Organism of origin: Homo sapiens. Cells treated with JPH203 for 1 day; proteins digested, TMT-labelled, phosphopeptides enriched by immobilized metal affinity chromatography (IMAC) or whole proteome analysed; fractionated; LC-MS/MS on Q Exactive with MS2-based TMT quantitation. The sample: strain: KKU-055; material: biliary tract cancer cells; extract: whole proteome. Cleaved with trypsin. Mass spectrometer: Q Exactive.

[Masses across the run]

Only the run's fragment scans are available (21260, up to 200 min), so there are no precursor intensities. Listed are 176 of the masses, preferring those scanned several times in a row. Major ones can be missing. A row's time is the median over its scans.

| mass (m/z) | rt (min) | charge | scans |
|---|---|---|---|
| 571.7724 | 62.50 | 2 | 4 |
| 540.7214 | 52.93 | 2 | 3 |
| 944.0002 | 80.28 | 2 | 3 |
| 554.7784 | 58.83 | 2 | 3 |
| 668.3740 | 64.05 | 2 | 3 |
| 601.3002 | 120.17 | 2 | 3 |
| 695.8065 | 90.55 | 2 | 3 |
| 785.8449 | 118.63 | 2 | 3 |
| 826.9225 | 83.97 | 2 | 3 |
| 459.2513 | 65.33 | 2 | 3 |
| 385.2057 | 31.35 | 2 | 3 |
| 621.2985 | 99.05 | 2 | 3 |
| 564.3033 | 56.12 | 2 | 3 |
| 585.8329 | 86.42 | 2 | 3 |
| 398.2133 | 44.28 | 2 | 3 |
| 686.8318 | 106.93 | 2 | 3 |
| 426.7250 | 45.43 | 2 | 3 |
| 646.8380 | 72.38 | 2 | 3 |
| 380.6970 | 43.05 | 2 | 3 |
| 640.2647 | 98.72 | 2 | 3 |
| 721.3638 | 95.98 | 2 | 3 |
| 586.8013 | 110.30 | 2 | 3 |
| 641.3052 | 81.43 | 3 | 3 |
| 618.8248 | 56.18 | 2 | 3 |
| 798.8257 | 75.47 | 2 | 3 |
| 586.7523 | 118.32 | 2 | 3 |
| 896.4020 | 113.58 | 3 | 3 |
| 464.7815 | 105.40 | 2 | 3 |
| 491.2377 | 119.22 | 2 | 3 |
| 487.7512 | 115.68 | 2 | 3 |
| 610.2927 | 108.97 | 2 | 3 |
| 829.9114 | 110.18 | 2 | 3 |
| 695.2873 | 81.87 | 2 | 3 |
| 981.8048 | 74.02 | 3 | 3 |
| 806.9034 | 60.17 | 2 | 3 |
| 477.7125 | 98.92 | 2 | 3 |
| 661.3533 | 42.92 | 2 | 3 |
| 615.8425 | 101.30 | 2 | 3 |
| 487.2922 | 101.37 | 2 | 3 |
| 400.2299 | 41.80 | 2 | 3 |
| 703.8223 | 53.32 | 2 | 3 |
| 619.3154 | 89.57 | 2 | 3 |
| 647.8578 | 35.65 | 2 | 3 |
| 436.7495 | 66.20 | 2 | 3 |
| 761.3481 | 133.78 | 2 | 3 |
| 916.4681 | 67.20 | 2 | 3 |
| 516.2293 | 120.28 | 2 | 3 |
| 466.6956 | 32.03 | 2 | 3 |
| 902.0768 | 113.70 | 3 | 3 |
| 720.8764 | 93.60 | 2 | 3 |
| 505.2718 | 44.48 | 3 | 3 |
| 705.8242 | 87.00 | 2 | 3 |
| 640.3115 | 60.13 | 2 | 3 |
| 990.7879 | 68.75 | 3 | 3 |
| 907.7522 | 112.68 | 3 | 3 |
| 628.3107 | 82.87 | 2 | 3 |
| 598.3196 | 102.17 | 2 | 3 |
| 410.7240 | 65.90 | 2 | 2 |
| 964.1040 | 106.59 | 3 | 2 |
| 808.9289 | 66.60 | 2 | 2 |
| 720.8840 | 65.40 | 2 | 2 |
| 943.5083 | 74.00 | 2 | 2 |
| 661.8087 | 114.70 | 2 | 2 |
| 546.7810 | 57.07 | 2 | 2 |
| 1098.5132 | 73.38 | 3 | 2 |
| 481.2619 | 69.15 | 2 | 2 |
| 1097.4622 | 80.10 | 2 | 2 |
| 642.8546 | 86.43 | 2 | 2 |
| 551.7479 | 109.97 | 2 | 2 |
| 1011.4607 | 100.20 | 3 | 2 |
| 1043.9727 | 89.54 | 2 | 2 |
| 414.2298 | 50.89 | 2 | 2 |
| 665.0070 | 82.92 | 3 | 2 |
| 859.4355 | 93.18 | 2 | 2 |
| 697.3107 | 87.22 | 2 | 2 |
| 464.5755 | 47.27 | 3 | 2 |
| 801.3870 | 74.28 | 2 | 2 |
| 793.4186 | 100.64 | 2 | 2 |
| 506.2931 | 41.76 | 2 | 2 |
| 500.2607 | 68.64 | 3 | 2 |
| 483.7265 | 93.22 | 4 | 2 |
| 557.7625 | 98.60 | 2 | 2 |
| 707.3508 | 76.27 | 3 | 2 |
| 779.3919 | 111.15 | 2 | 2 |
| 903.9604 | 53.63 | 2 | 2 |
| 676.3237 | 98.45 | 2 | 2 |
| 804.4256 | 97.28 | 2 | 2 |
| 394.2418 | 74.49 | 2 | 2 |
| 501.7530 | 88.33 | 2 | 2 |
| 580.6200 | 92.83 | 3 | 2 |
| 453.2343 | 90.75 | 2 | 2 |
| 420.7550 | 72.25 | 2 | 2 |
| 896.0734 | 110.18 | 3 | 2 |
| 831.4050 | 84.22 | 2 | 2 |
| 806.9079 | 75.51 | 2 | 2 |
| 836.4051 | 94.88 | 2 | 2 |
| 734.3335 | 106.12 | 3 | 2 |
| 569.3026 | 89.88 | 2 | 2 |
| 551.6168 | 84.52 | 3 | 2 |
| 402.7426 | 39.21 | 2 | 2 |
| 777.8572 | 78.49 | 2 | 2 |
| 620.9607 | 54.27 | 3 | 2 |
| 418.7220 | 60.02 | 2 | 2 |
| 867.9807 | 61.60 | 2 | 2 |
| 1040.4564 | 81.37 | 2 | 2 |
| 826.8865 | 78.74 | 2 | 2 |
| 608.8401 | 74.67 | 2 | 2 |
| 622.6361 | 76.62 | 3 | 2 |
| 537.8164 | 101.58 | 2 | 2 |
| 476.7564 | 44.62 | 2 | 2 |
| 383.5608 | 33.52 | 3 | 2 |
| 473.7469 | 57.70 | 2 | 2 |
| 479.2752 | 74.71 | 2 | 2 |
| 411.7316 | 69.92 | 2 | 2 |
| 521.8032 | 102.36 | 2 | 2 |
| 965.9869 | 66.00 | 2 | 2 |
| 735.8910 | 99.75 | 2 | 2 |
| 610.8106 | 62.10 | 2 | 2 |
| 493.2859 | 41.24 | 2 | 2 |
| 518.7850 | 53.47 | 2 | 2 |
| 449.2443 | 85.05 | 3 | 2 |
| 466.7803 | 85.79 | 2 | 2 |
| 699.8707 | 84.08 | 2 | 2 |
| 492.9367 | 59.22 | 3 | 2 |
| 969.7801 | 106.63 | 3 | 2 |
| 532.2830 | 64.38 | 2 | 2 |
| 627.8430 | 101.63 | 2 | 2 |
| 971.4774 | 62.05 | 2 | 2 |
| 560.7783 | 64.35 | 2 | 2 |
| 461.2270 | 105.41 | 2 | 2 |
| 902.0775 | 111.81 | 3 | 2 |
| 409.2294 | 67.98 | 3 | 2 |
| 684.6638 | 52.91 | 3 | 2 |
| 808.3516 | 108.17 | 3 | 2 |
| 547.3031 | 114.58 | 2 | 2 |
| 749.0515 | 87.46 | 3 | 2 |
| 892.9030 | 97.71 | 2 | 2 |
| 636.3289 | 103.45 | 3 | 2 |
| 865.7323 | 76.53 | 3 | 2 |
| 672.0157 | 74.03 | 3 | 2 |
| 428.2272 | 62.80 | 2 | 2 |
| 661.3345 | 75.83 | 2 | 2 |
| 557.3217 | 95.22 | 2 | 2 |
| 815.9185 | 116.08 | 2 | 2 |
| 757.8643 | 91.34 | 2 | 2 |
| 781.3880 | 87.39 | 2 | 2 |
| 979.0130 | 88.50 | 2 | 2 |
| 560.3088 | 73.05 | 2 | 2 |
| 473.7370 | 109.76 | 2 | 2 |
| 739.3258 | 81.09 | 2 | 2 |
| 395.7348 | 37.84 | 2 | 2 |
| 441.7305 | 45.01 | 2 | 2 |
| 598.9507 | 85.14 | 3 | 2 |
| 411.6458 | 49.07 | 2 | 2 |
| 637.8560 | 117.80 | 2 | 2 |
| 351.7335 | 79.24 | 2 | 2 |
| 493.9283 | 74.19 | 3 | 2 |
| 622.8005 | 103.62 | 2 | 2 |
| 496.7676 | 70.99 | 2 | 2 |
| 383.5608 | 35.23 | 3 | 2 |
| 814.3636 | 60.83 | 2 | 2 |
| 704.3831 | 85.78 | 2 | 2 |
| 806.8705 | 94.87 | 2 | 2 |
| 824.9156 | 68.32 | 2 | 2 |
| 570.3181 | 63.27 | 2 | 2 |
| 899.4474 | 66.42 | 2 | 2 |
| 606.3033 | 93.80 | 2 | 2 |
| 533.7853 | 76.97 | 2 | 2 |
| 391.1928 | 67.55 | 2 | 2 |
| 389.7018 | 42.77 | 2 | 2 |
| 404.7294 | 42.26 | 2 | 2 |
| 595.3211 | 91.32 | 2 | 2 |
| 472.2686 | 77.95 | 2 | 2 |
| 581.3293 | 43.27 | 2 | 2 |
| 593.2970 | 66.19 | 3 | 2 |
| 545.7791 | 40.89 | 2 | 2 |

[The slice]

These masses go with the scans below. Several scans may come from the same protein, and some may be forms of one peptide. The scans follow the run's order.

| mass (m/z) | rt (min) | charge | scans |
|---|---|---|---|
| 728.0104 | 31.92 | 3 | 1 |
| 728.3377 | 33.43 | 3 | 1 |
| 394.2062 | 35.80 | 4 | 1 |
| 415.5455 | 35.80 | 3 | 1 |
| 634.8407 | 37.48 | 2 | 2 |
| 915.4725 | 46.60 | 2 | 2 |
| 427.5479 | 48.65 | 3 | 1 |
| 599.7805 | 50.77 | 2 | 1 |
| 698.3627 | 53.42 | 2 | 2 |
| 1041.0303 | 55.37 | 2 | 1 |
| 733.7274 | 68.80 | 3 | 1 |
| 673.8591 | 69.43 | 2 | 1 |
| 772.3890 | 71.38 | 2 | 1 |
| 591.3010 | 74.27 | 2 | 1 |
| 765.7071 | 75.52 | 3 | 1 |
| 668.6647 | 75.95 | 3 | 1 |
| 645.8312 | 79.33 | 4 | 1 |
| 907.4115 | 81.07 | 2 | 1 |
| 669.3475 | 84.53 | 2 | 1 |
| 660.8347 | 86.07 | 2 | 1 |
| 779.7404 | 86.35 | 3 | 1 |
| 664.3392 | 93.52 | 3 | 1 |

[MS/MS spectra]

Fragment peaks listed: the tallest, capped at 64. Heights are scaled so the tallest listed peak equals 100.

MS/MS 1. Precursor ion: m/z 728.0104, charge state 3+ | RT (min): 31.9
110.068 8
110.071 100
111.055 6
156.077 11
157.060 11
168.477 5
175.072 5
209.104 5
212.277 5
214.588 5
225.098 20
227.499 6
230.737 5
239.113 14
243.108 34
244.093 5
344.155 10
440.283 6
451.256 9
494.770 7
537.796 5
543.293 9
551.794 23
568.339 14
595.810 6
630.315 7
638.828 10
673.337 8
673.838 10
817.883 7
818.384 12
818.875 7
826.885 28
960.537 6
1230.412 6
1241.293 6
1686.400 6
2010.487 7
Match: (+229.16)-RAQTTNSNSSSSSDVSTHS (0.90)
Source protein: CLIP-associating protein 1 (CLASP1, Q7Z460)
Fragment assignments: 110.071 (imm. H); 157.060 (internal SS-H2O); 175.072 (internal SS); 225.098 (y2-H2O); 239.113 (internal TH); 243.108 (y2); 344.155 (y3); 440.283 (b2-NH3); 451.256 (b6²⁺); 494.770 (b7²⁺); 551.794 (b8²⁺); 568.339 (b3-NH3); 630.315 (b10-NH3²⁺); 638.828 (b10²⁺); 673.337 (b11-H2O²⁺); 673.838 (b11-H2O²⁺ iso1); 817.883 (b14-H2O²⁺); 818.384 (b14-H2O²⁺ iso1); 826.885 (b14²⁺)

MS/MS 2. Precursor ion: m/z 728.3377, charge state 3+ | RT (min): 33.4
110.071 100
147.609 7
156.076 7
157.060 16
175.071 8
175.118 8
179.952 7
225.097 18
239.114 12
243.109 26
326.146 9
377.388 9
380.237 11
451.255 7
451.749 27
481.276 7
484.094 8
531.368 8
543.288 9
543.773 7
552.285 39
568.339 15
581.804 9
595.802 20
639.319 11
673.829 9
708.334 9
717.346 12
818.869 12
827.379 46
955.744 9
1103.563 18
Relative to scan 1, the neutral mass is about 0.98 Da heavier. The peaks in common include scan 1's b6²⁺ and y2. Moved by the same mass, divided by the ion's charge: scan 1's b8²⁺ to 552.285, b10²⁺ to 639.319, b14²⁺ to 827.379.
Match: (+229.16)-RAQTTNSN(+0.98)SSSSSDVSTHS (0.50) or (+229.16)-RAQTTN(+0.98)SNSSSSSDVSTHS (0.35)
Source protein: CLIP-associating protein 1 (CLASP1, Q7Z460)
Fragment assignments (first sequence): 110.071 (imm. H); 157.060 (internal SS-H2O); 175.071 (internal SS); 225.097 (y2-H2O); 239.114 (internal TH); 243.109 (y2); 326.146 (y3-H2O); 451.255 (b6²⁺); 543.773 (b8-NH3²⁺); 552.285 (b8²⁺); 568.339 (b3-NH3); 595.802 (b9²⁺); 639.319 (b10²⁺); 673.829 (b11-H2O²⁺); 717.346 (b12-H2O²⁺); 818.869 (b14-NH3²⁺); 827.379 (b14²⁺); 1103.563 (b8)

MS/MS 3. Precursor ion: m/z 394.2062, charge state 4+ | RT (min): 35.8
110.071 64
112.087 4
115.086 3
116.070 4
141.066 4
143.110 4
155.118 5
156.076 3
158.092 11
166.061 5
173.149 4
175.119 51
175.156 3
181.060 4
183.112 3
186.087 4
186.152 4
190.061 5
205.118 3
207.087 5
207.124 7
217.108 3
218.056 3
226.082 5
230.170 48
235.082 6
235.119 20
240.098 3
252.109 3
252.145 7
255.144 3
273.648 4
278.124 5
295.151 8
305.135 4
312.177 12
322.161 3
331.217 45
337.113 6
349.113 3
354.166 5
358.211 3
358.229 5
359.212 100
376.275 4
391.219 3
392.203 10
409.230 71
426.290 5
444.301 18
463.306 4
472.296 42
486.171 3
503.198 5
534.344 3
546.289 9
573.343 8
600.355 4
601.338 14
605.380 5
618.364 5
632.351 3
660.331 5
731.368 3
Match: (+229.16)-ELEQNANHPHR (0.99)
Source protein: BAG family molecular chaperone regulator 5 (BAG5, Q9UL15)
Fragment assignments: 110.071 (imm. H); 112.087 (imm. R-NH3); 158.092 (y1-NH3); 175.119 (y1); 186.087 (internal NA); 205.118 (y3²⁺); 207.124 (internal HP-CO); 230.170 (whole tag); 235.119 (internal HP); 252.109 (internal NH); 273.648 (y4²⁺); 295.151 (y2-NH3); 312.177 (y2); 331.217 (a1); 359.212 (b1); 391.219 (y3-H2O); 392.203 (y3-NH3); 409.230 (y3); 444.301 (a2); 472.296 (b2); 546.289 (y4); 573.343 (a3); 601.338 (b3); 660.331 (y5); 731.368 (y6)

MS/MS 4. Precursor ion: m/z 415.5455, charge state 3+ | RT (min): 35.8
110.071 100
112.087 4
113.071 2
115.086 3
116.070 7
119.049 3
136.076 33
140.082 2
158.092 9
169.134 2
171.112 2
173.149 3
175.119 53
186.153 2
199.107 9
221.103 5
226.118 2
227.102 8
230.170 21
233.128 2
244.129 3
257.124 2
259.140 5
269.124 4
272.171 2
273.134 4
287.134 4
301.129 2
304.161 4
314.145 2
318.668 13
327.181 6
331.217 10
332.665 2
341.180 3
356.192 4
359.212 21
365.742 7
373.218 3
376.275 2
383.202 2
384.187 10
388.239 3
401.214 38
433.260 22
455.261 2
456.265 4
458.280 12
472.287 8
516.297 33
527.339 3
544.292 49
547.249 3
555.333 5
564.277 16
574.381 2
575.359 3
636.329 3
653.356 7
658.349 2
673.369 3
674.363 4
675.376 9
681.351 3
Match: (+229.16)-EGQHYPER (0.99)
Source protein: Scaffold attachment factor B1 (SAFB, Q15424)
Fragment assignments: 110.071 (imm. H); 112.087 (imm. R-NH3); 136.076 (imm. Y); 158.092 (y1-NH3); 175.119 (y1); 199.107 (internal PE-CO); 227.102 (internal PE); 230.170 (whole tag); 273.134 (internal HY-CO); 287.134 (y2-NH3); 301.129 (internal HY); 304.161 (y2); 331.217 (a1); 332.665 (b4-NH3²⁺); 341.180 (b4²⁺); 359.212 (b1); 383.202 (y3-H2O); 384.187 (y3-NH3); 388.239 (a2); 401.214 (y3); 516.297 (a3); 544.292 (b3); 547.249 (y4-NH3); 564.277 (y4); 653.356 (a4); 681.351 (b4)

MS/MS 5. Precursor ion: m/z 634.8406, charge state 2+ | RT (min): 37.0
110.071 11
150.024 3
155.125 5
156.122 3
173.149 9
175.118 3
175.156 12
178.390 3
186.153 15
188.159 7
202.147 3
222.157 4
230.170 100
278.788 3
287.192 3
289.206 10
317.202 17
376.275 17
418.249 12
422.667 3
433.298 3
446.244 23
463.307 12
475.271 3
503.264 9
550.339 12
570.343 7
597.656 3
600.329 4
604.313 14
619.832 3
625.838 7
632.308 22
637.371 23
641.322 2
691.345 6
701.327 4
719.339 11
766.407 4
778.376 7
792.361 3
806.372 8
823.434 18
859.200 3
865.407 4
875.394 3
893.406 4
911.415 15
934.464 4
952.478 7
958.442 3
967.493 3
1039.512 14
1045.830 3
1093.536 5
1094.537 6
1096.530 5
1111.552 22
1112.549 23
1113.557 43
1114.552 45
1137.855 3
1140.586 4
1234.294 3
Match: (+229.16)-SEGESSSK(+229.16) (0.99)
Source protein: Protein Hook homolog 1 (HOOK1, Q9UJC3)
Fragment assignments: 230.170 (whole tag); 289.206 (a1); 317.202 (b1); 376.275 (y1); 418.249 (a2); 446.244 (b2); 463.307 (y2); 475.271 (a3); 503.264 (b3); 550.339 (y3); 604.313 (a4); 625.838 (parent-H2O²⁺); 632.308 (b4); 637.371 (y4); 691.345 (a5); 701.327 (b5-H2O); 719.339 (b5); 766.407 (y5); 778.376 (a6); 806.372 (b6); 823.434 (y6); 865.407 (a7); 875.394 (b7-H2O); 893.406 (b7); 934.464 (y7-H2O); 952.478 (y7)

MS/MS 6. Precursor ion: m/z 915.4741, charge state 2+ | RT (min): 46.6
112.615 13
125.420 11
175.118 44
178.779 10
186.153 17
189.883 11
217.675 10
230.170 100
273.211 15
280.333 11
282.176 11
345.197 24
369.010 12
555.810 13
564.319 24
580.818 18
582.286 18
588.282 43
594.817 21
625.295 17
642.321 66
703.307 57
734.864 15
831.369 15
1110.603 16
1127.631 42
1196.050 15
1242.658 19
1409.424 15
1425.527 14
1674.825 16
Match: (+229.16)-DQDDQK(+229.16)PGPSER (0.99)
Source protein: Scaffold attachment factor B1 (SAFB, Q15424)
Fragment assignments: 175.118 (y1); 230.170 (whole tag); 345.197 (b1); 555.810 (y8-NH3²⁺); 564.319 (y8²⁺); 588.282 (b3); 594.817 (b6²⁺); 625.295 (y6-NH3); 642.321 (y6); 703.307 (b4); 734.864 (y11-NH3²⁺); 831.369 (b5); 1110.603 (y8-NH3); 1127.631 (y8); 1242.658 (y9)

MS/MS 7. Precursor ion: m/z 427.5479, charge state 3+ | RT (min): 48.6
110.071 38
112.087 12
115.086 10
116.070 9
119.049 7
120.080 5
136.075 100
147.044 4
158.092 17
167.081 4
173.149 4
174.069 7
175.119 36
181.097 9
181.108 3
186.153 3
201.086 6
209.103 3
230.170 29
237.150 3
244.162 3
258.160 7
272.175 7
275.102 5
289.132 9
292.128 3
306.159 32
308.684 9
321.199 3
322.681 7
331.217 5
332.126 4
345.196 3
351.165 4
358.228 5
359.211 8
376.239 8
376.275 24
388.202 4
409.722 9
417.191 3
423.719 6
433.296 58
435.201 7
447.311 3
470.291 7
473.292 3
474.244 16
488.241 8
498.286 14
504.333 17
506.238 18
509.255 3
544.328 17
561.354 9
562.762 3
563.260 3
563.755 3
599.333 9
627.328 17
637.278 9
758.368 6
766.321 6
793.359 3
Match: (+229.16)-EREMAEMR (0.99)
Source protein: Prelamin-A/C (LMNA, P02545)
Fragment assignments: 112.087 (imm. R-NH3); 158.092 (y1-NH3); 175.119 (y1); 230.170 (whole tag); 258.160 (b2²⁺); 289.132 (y2-NH3); 306.159 (y2); 322.681 (b3²⁺); 331.217 (a1); 332.126 (internal EMA); 359.211 (b1); 388.202 (b4²⁺); 417.191 (y3-H2O); 423.719 (b5²⁺); 435.201 (y3); 488.241 (b6²⁺); 498.286 (b2-NH3); 506.238 (y4); 627.328 (b3-NH3); 637.278 (y5); 758.368 (b4-NH3); 766.321 (y6)

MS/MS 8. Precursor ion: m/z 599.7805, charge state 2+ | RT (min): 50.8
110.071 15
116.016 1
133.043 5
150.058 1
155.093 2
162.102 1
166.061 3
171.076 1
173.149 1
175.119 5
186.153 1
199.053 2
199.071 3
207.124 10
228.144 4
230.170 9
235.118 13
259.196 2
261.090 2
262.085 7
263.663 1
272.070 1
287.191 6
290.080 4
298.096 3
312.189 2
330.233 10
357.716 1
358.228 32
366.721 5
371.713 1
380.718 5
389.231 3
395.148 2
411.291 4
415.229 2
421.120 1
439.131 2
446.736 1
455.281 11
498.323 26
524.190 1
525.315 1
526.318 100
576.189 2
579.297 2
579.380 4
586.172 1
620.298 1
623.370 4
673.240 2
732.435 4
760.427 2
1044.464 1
Match: (+229.16)-GAPAPHC(+57.02)EM (0.99)
Source protein: Tapasin (TAPBP, O15533)
Fragment assignments: 110.071 (imm. H); 133.043 (imm. C(cam)); 150.058 (y1); 207.124 (internal PH-CO); 230.170 (whole tag); 235.118 (internal PH); 259.196 (a1); 261.090 (y2-H2O); 262.085 (internal C(+57.02)E-CO); 272.070 (internal C(+57.02)E-H2O); 287.191 (b1); 290.080 (internal C(+57.02)E); 298.096 (internal HC(+57.02)); 330.233 (a2); 358.228 (b2); 371.713 (b6-H2O²⁺); 380.718 (b6²⁺); 395.148 (internal PHC(+57.02)); 421.120 (y3-H2O); 439.131 (y3); 455.281 (b3); 498.323 (a4); 524.190 (internal PHC(+57.02)E); 526.318 (b4); 576.189 (y4); 623.370 (b5); 673.240 (y5); 732.435 (a6); 760.427 (b6)

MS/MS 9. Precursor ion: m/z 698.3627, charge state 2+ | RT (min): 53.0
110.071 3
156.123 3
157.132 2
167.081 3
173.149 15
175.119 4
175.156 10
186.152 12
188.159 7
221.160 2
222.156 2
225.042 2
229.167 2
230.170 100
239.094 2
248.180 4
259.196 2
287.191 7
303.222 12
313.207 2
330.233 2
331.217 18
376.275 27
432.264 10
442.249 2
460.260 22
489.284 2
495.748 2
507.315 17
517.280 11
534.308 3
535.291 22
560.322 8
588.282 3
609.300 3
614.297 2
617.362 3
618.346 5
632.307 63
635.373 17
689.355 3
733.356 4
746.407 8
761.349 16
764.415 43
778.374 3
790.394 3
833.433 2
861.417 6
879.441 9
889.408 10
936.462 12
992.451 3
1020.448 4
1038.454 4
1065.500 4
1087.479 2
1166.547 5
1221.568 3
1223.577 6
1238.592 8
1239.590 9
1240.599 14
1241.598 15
Match: (+229.16)-TEGN(+0.98)EQMK(+229.16) (0.99)
Source protein: Small glutamine-rich tetratricopeptide repeat-containing protein alpha (SGTA, O43765)
Fragment assignments: 230.170 (whole tag); 303.222 (a1); 331.217 (b1); 376.275 (y1); 432.264 (a2); 442.249 (b2-H2O); 460.260 (b2); 489.284 (a3); 507.315 (y2); 517.280 (b3); 614.297 (b4-H2O); 617.362 (y3-H2O); 618.346 (y3-NH3); 632.307 (b4); 635.373 (y3); 689.355 (parent-H2O²⁺); 733.356 (a5); 746.407 (y4-H2O); 761.349 (b5); 764.415 (y4); 861.417 (a6); 879.441 (y5); 889.408 (b6); 936.462 (y6); 992.451 (a7); 1020.448 (b7); 1065.500 (y7)

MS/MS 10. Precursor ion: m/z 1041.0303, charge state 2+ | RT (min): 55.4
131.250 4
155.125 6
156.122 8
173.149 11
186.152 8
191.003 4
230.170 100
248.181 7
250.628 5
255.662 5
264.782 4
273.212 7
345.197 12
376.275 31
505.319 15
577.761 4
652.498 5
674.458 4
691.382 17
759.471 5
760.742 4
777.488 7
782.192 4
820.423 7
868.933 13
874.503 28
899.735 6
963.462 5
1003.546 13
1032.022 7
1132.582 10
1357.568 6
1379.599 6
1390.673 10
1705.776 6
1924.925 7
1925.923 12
Match: (+229.16)-DK(+229.16)GDEEEEGEEK(+229.16) (0.99)
Source protein: Calnexin (CANX, P27824)
Fragment assignments: 230.170 (whole tag); 345.197 (b1); 376.275 (y1); 505.319 (y2); 674.458 (a2); 691.382 (y4); 759.471 (b3); 820.423 (y5); 868.933 (y11²⁺); 874.503 (b4); 1003.546 (b5); 1032.022 (parent-H2O²⁺); 1132.582 (b6); 1379.599 (y10); 1390.673 (b8); 1705.776 (b11)

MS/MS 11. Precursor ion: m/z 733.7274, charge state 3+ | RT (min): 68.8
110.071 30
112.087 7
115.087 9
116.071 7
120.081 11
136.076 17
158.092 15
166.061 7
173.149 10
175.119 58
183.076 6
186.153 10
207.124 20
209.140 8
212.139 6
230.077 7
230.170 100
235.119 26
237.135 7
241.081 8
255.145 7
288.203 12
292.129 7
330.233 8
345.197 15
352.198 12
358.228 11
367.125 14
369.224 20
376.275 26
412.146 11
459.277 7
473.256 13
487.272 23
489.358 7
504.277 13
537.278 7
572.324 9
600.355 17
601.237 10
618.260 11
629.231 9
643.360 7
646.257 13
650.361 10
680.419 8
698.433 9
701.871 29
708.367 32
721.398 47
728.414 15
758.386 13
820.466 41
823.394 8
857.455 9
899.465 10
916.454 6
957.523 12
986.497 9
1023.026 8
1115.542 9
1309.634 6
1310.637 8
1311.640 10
Match: (+229.16)-QELQEEEEQTK(+229.16)PPR (0.99)
Source protein: DNA ligase 1 (LIG1, P18858)
Fragment assignments: 112.087 (imm. R-NH3); 158.092 (y1-NH3); 175.119 (y1); 230.170 (whole tag); 255.145 (y2-NH3); 330.233 (a1); 352.198 (y3-NH3); 358.228 (b1); 369.224 (y3); 459.277 (a2); 487.272 (b2); 600.355 (b3); 728.414 (b4); 857.455 (b5); 986.497 (b6); 1115.542 (b7)

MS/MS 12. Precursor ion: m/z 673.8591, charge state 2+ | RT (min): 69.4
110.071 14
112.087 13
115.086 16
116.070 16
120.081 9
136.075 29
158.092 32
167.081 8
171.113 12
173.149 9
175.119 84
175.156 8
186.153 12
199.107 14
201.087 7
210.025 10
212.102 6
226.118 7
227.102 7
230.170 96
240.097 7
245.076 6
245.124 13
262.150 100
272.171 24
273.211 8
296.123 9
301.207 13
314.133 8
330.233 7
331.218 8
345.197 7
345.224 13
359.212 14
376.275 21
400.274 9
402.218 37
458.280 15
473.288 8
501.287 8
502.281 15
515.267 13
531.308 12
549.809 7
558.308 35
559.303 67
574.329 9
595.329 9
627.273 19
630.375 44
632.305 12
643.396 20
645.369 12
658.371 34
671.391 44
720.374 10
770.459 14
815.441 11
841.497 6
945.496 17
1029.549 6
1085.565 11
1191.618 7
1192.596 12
Match: (+229.16)-GDVGLVAEN(+0.98)SR (0.99)
Source protein: DNA ligase 1 (LIG1, P18858)
Fragment assignments: 112.087 (imm. R-NH3); 158.092 (y1-NH3); 175.119 (y1); 230.170 (whole tag); 245.124 (y2-NH3); 262.150 (y2); 402.218 (b2); 473.288 (a3); 501.287 (b3); 558.308 (b4); 643.396 (a5); 671.391 (b5); 770.459 (b6); 841.497 (b7); 945.496 (y9); 1085.565 (b9)

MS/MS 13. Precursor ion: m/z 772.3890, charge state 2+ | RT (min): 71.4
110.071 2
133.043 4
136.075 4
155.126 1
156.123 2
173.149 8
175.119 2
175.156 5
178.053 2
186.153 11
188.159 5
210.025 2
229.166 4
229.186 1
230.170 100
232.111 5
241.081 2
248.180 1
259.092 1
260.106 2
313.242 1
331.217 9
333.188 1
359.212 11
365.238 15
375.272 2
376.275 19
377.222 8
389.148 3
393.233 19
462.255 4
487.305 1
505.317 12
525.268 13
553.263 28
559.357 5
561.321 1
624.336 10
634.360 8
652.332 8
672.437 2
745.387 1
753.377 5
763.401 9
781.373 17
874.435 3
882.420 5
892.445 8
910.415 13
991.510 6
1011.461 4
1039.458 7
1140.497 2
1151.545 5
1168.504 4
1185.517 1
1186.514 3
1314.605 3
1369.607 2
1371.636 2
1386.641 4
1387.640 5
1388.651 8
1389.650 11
Match: (+229.16)-YC(+57.02)VEEEEK(+229.16) (0.99)
Source protein: General transcription factor II-I (GTF2I, P78347)
Fragment assignments: 133.043 (imm. C(cam)); 136.075 (imm. Y); 230.170 (whole tag); 232.111 (internal C(+57.02)V-CO); 241.081 (internal EE-H2O); 259.092 (internal EE); 260.106 (internal C(+57.02)V); 365.238 (a1); 376.275 (y1); 389.148 (internal C(+57.02)VE); 393.233 (b1); 487.305 (y2-H2O); 505.317 (y2); 525.268 (a2); 553.263 (b2); 624.336 (a3); 634.360 (y3); 652.332 (b3); 745.387 (y4-H2O); 753.377 (a4); 763.401 (y4); 781.373 (b4); 874.435 (y5-H2O); 882.420 (a5); 892.445 (y5); 910.415 (b5); 991.510 (y6); 1011.461 (a6); 1039.458 (b6); 1151.545 (y7); 1168.504 (b7)

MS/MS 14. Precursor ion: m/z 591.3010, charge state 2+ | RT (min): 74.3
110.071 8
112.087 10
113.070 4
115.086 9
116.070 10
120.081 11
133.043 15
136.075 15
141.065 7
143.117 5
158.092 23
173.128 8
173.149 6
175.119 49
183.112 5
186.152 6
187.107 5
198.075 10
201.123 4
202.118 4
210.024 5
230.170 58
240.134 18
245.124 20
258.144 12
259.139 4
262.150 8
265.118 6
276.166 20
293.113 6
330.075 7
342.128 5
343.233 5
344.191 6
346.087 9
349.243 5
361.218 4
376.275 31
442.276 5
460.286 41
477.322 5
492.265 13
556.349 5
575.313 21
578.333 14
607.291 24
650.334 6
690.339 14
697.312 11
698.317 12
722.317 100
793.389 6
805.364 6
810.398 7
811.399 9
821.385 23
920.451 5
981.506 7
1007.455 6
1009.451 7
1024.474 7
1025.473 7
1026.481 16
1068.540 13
Match: (+229.16)-FDDDVVSR (0.99)
Source protein: Ubiquitin carboxyl-terminal hydrolase 7 (USP7, Q93009)
Fragment assignments: 112.087 (imm. R-NH3); 120.081 (imm. F); 158.092 (y1-NH3); 175.119 (y1); 187.107 (internal VS); 230.170 (whole tag); 245.124 (y2-NH3); 262.150 (y2); 344.191 (y3-NH3); 346.087 (internal DDD); 349.243 (a1); 361.218 (y3); 442.276 (y4-H2O); 460.286 (y4); 492.265 (b2); 575.313 (y5); 607.291 (b3); 690.339 (y6); 722.317 (b4); 793.389 (a5); 805.364 (y7); 821.385 (b5); 920.451 (b6)

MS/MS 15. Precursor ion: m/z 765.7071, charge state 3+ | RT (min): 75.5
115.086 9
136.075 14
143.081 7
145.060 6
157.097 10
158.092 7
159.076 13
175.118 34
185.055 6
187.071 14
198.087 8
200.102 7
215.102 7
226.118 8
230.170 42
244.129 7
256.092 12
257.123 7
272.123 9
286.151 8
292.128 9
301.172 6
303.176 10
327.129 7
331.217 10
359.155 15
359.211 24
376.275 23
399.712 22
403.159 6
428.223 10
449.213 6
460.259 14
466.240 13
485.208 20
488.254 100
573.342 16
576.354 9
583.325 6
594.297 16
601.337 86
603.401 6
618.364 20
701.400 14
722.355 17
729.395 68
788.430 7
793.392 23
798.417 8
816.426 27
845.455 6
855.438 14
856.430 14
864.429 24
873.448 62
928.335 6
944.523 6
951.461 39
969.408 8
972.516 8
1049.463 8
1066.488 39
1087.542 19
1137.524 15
Match: (+229.16)-EELQSGVDAAN(+0.98)SAAQQYQR (0.99)
Source protein: Ras GTPase-activating-like protein IQGAP1 (IQGAP1, P46940)
Fragment assignments: 115.086 (internal AA-CO); 136.075 (imm. Y); 143.081 (internal AA); 145.060 (internal SG); 157.097 (internal GV); 158.092 (y1-NH3); 159.076 (internal SA); 175.118 (y1); 187.071 (internal DA); 200.102 (internal AQ); 215.102 (internal VD); 226.118 (internal SGV-H2O); 230.170 (whole tag); 244.129 (internal SGV); 257.123 (internal QQ); 272.123 (internal GVD); 286.151 (y2-NH3); 292.128 (internal QY); 303.176 (y2); 331.217 (a1); 359.155 (internal SGVD); 359.211 (b1); 449.213 (y3-NH3); 460.259 (a2); 466.240 (y3); 488.254 (b2); 573.342 (a3); 583.325 (b3-H2O); 594.297 (y4); 601.337 (b3); 701.400 (a4); 722.355 (y5); 729.395 (b4); 788.430 (a5); 793.392 (y6); 798.417 (b5-H2O); 816.426 (b5); 845.455 (a6); 855.438 (b6-H2O); 856.430 (b6-NH3); 864.429 (y7); 873.448 (b6); 944.523 (a7); 951.461 (y8); 972.516 (b7); 1049.463 (y9-NH3); 1066.488 (y9); 1087.542 (b8); 1137.524 (y10)

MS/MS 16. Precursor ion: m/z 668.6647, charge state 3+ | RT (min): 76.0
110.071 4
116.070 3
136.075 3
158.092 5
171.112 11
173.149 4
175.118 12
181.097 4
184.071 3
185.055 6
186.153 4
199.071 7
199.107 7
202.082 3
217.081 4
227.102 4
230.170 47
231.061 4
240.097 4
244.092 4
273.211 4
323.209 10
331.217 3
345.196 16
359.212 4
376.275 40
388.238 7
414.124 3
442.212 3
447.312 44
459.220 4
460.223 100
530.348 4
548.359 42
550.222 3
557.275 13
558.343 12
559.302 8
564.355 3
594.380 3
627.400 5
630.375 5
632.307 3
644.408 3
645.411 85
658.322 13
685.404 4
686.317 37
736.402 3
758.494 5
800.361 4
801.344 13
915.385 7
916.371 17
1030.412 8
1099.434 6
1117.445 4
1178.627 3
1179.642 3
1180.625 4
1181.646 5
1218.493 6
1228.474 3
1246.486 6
Match: (+229.16)-DDPEN(+0.98)DNSELPTAK(+229.16) (0.85) or (+229.16)-DDPENDN(+0.98)SELPTAK(+229.16) (0.15)
Source protein: Ubiquitin carboxyl-terminal hydrolase 7 (USP7, Q93009)
Fragment assignments (first sequence): 171.112 (internal PT-CO); 181.097 (internal PT-H2O); 184.071 (internal NS-H2O); 199.071 (internal SE-H2O); 199.107 (internal PT); 202.082 (internal NS); 217.081 (internal SE); 227.102 (internal PE); 230.170 (whole tag); 231.061 (internal N(+0.98)D); 323.209 (y4²⁺); 345.196 (b1); 376.275 (y1); 442.212 (b2-H2O); 447.312 (y2); 460.223 (b2); 530.348 (y3-H2O); 548.359 (y3); 557.275 (b3); 627.400 (y4-H2O); 645.411 (y4); 658.322 (a4); 686.317 (b4); 758.494 (y5); 801.344 (b5); 916.371 (b6); 1030.412 (b7); 1099.434 (b8-H2O); 1117.445 (b8); 1218.493 (a9); 1228.474 (b9-H2O); 1246.486 (b9)

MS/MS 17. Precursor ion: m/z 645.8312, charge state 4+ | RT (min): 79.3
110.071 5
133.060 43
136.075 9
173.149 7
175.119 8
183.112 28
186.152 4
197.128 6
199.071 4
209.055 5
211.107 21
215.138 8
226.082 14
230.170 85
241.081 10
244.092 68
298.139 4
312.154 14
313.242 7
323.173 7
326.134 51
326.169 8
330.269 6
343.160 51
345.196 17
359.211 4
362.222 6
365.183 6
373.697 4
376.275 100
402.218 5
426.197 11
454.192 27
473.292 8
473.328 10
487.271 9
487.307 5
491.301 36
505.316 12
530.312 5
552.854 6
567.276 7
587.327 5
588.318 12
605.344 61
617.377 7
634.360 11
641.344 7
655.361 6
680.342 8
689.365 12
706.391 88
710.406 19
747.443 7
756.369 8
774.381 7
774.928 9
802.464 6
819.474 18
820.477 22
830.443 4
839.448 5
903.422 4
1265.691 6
Match: DK(+229.16)GDEEEEGEEK(+229.16)LEEK(+229.16) (0.99)
Source protein: Calnexin (CANX, P27824)
Fragment assignments: 230.170 (whole tag); 323.173 (b4²⁺); 376.275 (y1); 473.292 (b2); 487.307 (y2-H2O); 505.316 (y2); 530.312 (b3); 552.854 (y5²⁺); 617.377 (y6²⁺); 634.360 (y3); 710.406 (y8²⁺); 747.443 (y4); 756.369 (b5-H2O); 774.381 (b5); 774.928 (y9²⁺); 830.443 (y10-H2O²⁺); 839.448 (y10²⁺); 903.422 (b6)

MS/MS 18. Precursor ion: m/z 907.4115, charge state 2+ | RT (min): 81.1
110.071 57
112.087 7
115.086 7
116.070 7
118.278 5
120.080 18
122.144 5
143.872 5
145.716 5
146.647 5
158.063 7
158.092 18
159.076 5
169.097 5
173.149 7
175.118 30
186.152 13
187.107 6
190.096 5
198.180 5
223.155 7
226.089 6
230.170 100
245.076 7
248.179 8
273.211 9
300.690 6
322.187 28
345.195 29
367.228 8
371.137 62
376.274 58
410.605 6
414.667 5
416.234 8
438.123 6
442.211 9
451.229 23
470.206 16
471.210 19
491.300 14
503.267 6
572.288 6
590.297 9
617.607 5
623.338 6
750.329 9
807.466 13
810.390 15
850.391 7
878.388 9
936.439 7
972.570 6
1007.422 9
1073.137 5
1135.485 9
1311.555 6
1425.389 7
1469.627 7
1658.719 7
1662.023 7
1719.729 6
Match: (+229.16)-DASSC(+57.02)QEQLDEFR (0.99)
Source protein: Microtubule-actin cross-linking factor 1, isoforms 1/2/3/4/5 (MACF1, Q9UPN3)
Fragment assignments: 112.087 (imm. R-NH3); 120.080 (imm. F); 158.092 (y1-NH3); 175.118 (y1); 230.170 (whole tag); 322.187 (y2); 345.195 (b1); 416.234 (b2); 451.229 (y3); 503.267 (b3); 572.288 (b4-H2O); 590.297 (b4); 750.329 (b5); 850.391 (a6); 878.388 (b6); 936.439 (y7); 1007.422 (b7); 1135.485 (b8); 1311.555 (y10); 1469.627 (y12)

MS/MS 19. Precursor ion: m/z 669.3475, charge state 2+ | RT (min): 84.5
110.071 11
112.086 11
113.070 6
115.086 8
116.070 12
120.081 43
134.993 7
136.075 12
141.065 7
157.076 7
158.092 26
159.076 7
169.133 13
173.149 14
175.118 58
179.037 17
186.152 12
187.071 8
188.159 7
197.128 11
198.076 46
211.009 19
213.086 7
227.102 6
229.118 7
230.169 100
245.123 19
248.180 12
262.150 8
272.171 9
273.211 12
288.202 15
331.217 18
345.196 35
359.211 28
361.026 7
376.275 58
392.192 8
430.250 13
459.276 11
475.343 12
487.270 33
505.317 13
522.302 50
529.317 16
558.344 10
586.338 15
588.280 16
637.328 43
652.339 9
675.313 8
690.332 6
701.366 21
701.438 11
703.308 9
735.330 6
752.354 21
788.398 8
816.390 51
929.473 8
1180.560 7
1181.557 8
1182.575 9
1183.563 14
Match: (+229.16)-EQVN(+0.98)DLFSR (0.99)
Source protein: General transcription factor II-I (GTF2I, P78347) (or a close relative)
Fragment assignments: 112.086 (imm. R-NH3); 120.081 (imm. F); 158.092 (y1-NH3); 175.118 (y1); 229.118 (internal DL); 230.169 (whole tag); 245.123 (y2-NH3); 262.150 (y2); 331.217 (a1); 359.211 (b1); 392.192 (y3-NH3); 459.276 (a2); 487.270 (b2); 522.302 (y4); 558.344 (a3); 586.338 (b3); 637.328 (y5); 701.366 (b4); 735.330 (y6-NH3); 752.354 (y6); 788.398 (a5); 816.390 (b5); 929.473 (b6)

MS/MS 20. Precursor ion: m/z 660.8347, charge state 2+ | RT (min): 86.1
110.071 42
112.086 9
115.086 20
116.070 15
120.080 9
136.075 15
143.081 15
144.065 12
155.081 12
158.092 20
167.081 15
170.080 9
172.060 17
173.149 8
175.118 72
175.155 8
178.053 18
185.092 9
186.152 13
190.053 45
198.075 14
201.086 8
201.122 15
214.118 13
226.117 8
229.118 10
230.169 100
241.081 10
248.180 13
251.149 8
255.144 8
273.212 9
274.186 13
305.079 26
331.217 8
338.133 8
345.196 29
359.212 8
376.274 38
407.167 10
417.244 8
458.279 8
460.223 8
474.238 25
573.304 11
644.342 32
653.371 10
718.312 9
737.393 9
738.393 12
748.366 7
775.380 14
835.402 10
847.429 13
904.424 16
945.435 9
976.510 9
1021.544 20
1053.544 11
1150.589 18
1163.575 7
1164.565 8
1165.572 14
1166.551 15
Match: (+229.16)-EDVAMELER (0.99)
Source protein: Methyl-CpG-binding domain protein 4 (MBD4, O95243)
Fragment assignments: 112.086 (imm. R-NH3); 158.092 (y1-NH3); 175.118 (y1); 230.169 (whole tag); 331.217 (a1); 359.212 (b1); 417.244 (y3); 474.238 (b2); 573.304 (b3); 644.342 (b4); 748.366 (y6); 775.380 (b5); 847.429 (y7); 904.424 (b6); 945.435 (y8-NH3)

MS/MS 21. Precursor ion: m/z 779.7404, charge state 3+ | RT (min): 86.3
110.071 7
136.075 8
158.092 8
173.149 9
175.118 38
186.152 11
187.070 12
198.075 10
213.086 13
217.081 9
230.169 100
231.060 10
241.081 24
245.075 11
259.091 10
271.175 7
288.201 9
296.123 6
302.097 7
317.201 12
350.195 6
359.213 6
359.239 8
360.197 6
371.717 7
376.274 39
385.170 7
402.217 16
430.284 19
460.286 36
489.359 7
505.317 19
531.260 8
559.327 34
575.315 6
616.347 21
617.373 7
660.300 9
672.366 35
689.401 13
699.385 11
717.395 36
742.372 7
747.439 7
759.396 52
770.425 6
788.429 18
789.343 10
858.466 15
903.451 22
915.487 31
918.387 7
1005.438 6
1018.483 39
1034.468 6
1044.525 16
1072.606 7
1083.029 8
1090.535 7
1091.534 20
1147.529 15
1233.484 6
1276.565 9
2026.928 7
Compared with scan 17, this peptide measures about 243.10 Da lighter. Recurring here: that scan's y1, y2, y4 and y6²⁺.
Match: (+229.16)-GDEEEEGEEK(+229.16)LEEK(+229.16) (0.90)
Source protein: Calnexin (CANX, P27824)
Fragment assignments: 230.169 (whole tag); 376.274 (y1); 402.217 (b2); 505.317 (y2); 531.260 (b3); 616.347 (y3-H2O); 617.373 (y6²⁺); 660.300 (b4); 747.439 (y4); 789.343 (b5); 918.387 (b6); 1233.484 (b9)

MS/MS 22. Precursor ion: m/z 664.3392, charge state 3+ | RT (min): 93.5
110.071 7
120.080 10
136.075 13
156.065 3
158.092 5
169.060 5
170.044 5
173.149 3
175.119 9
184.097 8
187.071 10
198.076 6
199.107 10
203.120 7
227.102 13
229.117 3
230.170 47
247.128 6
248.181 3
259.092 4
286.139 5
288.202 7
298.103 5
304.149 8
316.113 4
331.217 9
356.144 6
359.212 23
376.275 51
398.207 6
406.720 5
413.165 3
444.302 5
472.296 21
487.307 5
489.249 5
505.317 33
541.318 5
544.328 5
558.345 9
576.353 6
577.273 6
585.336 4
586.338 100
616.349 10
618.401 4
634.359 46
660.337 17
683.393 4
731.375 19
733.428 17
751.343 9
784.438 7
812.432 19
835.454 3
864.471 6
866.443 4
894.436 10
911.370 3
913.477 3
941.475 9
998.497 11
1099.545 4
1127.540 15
Match: (+229.16)-ELNPEEGEMVEEK(+229.16) (0.99)
Source protein: Microtubule-actin cross-linking factor 1, isoforms 1/2/3/4/5 (MACF1, Q9UPN3)
Fragment assignments: 169.060 (internal EG-H2O); 187.071 (internal EG); 199.107 (internal PE-CO); 227.102 (internal PE); 229.117 (internal VE); 230.170 (whole tag); 259.092 (internal EE); 298.103 (internal EEG-H2O); 316.113 (internal EEG); 331.217 (a1); 356.144 (internal PEE); 359.212 (b1); 376.275 (y1); 413.165 (internal PEEG); 444.302 (a2); 472.296 (b2); 487.307 (y2-H2O); 505.317 (y2); 558.345 (a3); 586.338 (b3); 616.349 (y3-H2O); 634.359 (y3); 683.393 (b4); 733.428 (y4); 784.438 (a5); 812.432 (b5); 864.471 (y5); 913.477 (a6); 941.475 (b6); 998.497 (b7); 1099.545 (a8); 1127.540 (b8)

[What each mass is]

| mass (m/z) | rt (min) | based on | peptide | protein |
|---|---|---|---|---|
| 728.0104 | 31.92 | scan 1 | (+229.16)-RAQTTNSNSSSSSDVSTHS | CLASP1 |
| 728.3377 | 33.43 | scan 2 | (+229.16)-RAQTTNSN(+0.98)SSSSSDVSTHS (site uncertain) | CLASP1 |
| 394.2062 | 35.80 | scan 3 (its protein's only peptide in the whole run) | (+229.16)-ELEQNANHPHR | BAG5 (rests on one peptide) |
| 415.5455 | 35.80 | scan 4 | (+229.16)-EGQHYPER | SAFB |
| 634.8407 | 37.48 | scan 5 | (+229.16)-SEGESSSK(+229.16) | HOOK1 |
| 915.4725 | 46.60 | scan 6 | (+229.16)-DQDDQK(+229.16)PGPSER | SAFB |
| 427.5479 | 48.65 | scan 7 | (+229.16)-EREMAEMR | LMNA |
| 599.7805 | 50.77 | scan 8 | (+229.16)-GAPAPHC(+57.02)EM | TAPBP |
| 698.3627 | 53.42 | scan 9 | (+229.16)-TEGN(+0.98)EQMK(+229.16) | SGTA |
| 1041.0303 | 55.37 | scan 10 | (+229.16)-DK(+229.16)GDEEEEGEEK(+229.16) | CANX |
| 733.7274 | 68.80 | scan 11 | (+229.16)-QELQEEEEQTK(+229.16)PPR | LIG1 |
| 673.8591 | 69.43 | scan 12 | (+229.16)-GDVGLVAEN(+0.98)SR | LIG1 |
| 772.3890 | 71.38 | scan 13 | (+229.16)-YC(+57.02)VEEEEK(+229.16) | GTF2I |
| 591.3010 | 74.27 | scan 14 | (+229.16)-FDDDVVSR | USP7 |
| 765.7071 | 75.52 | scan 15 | (+229.16)-EELQSGVDAAN(+0.98)SAAQQYQR | IQGAP1 |
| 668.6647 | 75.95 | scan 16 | (+229.16)-DDPEN(+0.98)DNSELPTAK(+229.16) (site uncertain) | USP7 |
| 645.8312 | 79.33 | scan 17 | DK(+229.16)GDEEEEGEEK(+229.16)LEEK(+229.16) | CANX |
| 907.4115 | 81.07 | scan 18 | (+229.16)-DASSC(+57.02)QEQLDEFR | MACF1 |
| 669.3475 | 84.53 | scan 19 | (+229.16)-EQVN(+0.98)DLFSR | GTF2I (or a close relative) |
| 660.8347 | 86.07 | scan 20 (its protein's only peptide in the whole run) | (+229.16)-EDVAMELER | MBD4 (rests on one peptide) |
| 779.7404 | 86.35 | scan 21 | (+229.16)-GDEEEEGEEK(+229.16)LEEK(+229.16) | CANX |
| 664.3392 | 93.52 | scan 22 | (+229.16)-ELNPEEGEMVEEK(+229.16) | MACF1 |

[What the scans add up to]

- Scans 4 and 6: 2 peptides of Scaffold attachment factor B1 (SAFB, Q15424). These scans cover residues 538-549 and 776-783 of its 915 residues.
- Scans 10, 17 and 21: 3 peptides of Calnexin (CANX, P27824). These scans cover residues 536-551 of its 592 residues.
- Scans 11 and 12: 2 peptides of DNA ligase 1 (LIG1, P18858). These scans cover residues 209-222 and 377-387 of its 919 residues.
- Scans 13 and 19: 2 peptides of General transcription factor II-I (GTF2I, P78347). These scans cover residues 79-86 and 870-878 of its 998 residues. 1 of the peptides could also come from a close relative.
- Scans 14 and 16: 2 peptides of Ubiquitin carboxyl-terminal hydrolase 7 (USP7, Q93009). These scans cover residues 480-487 and 771-784 of its 1102 residues.
- Scans 18 and 22: 2 peptides of Microtubule-actin cross-linking factor 1, isoforms 1/2/3/4/5 (MACF1, Q9UPN3). These scans cover residues 4321-4333 and 5849-5861 of its 7388 residues.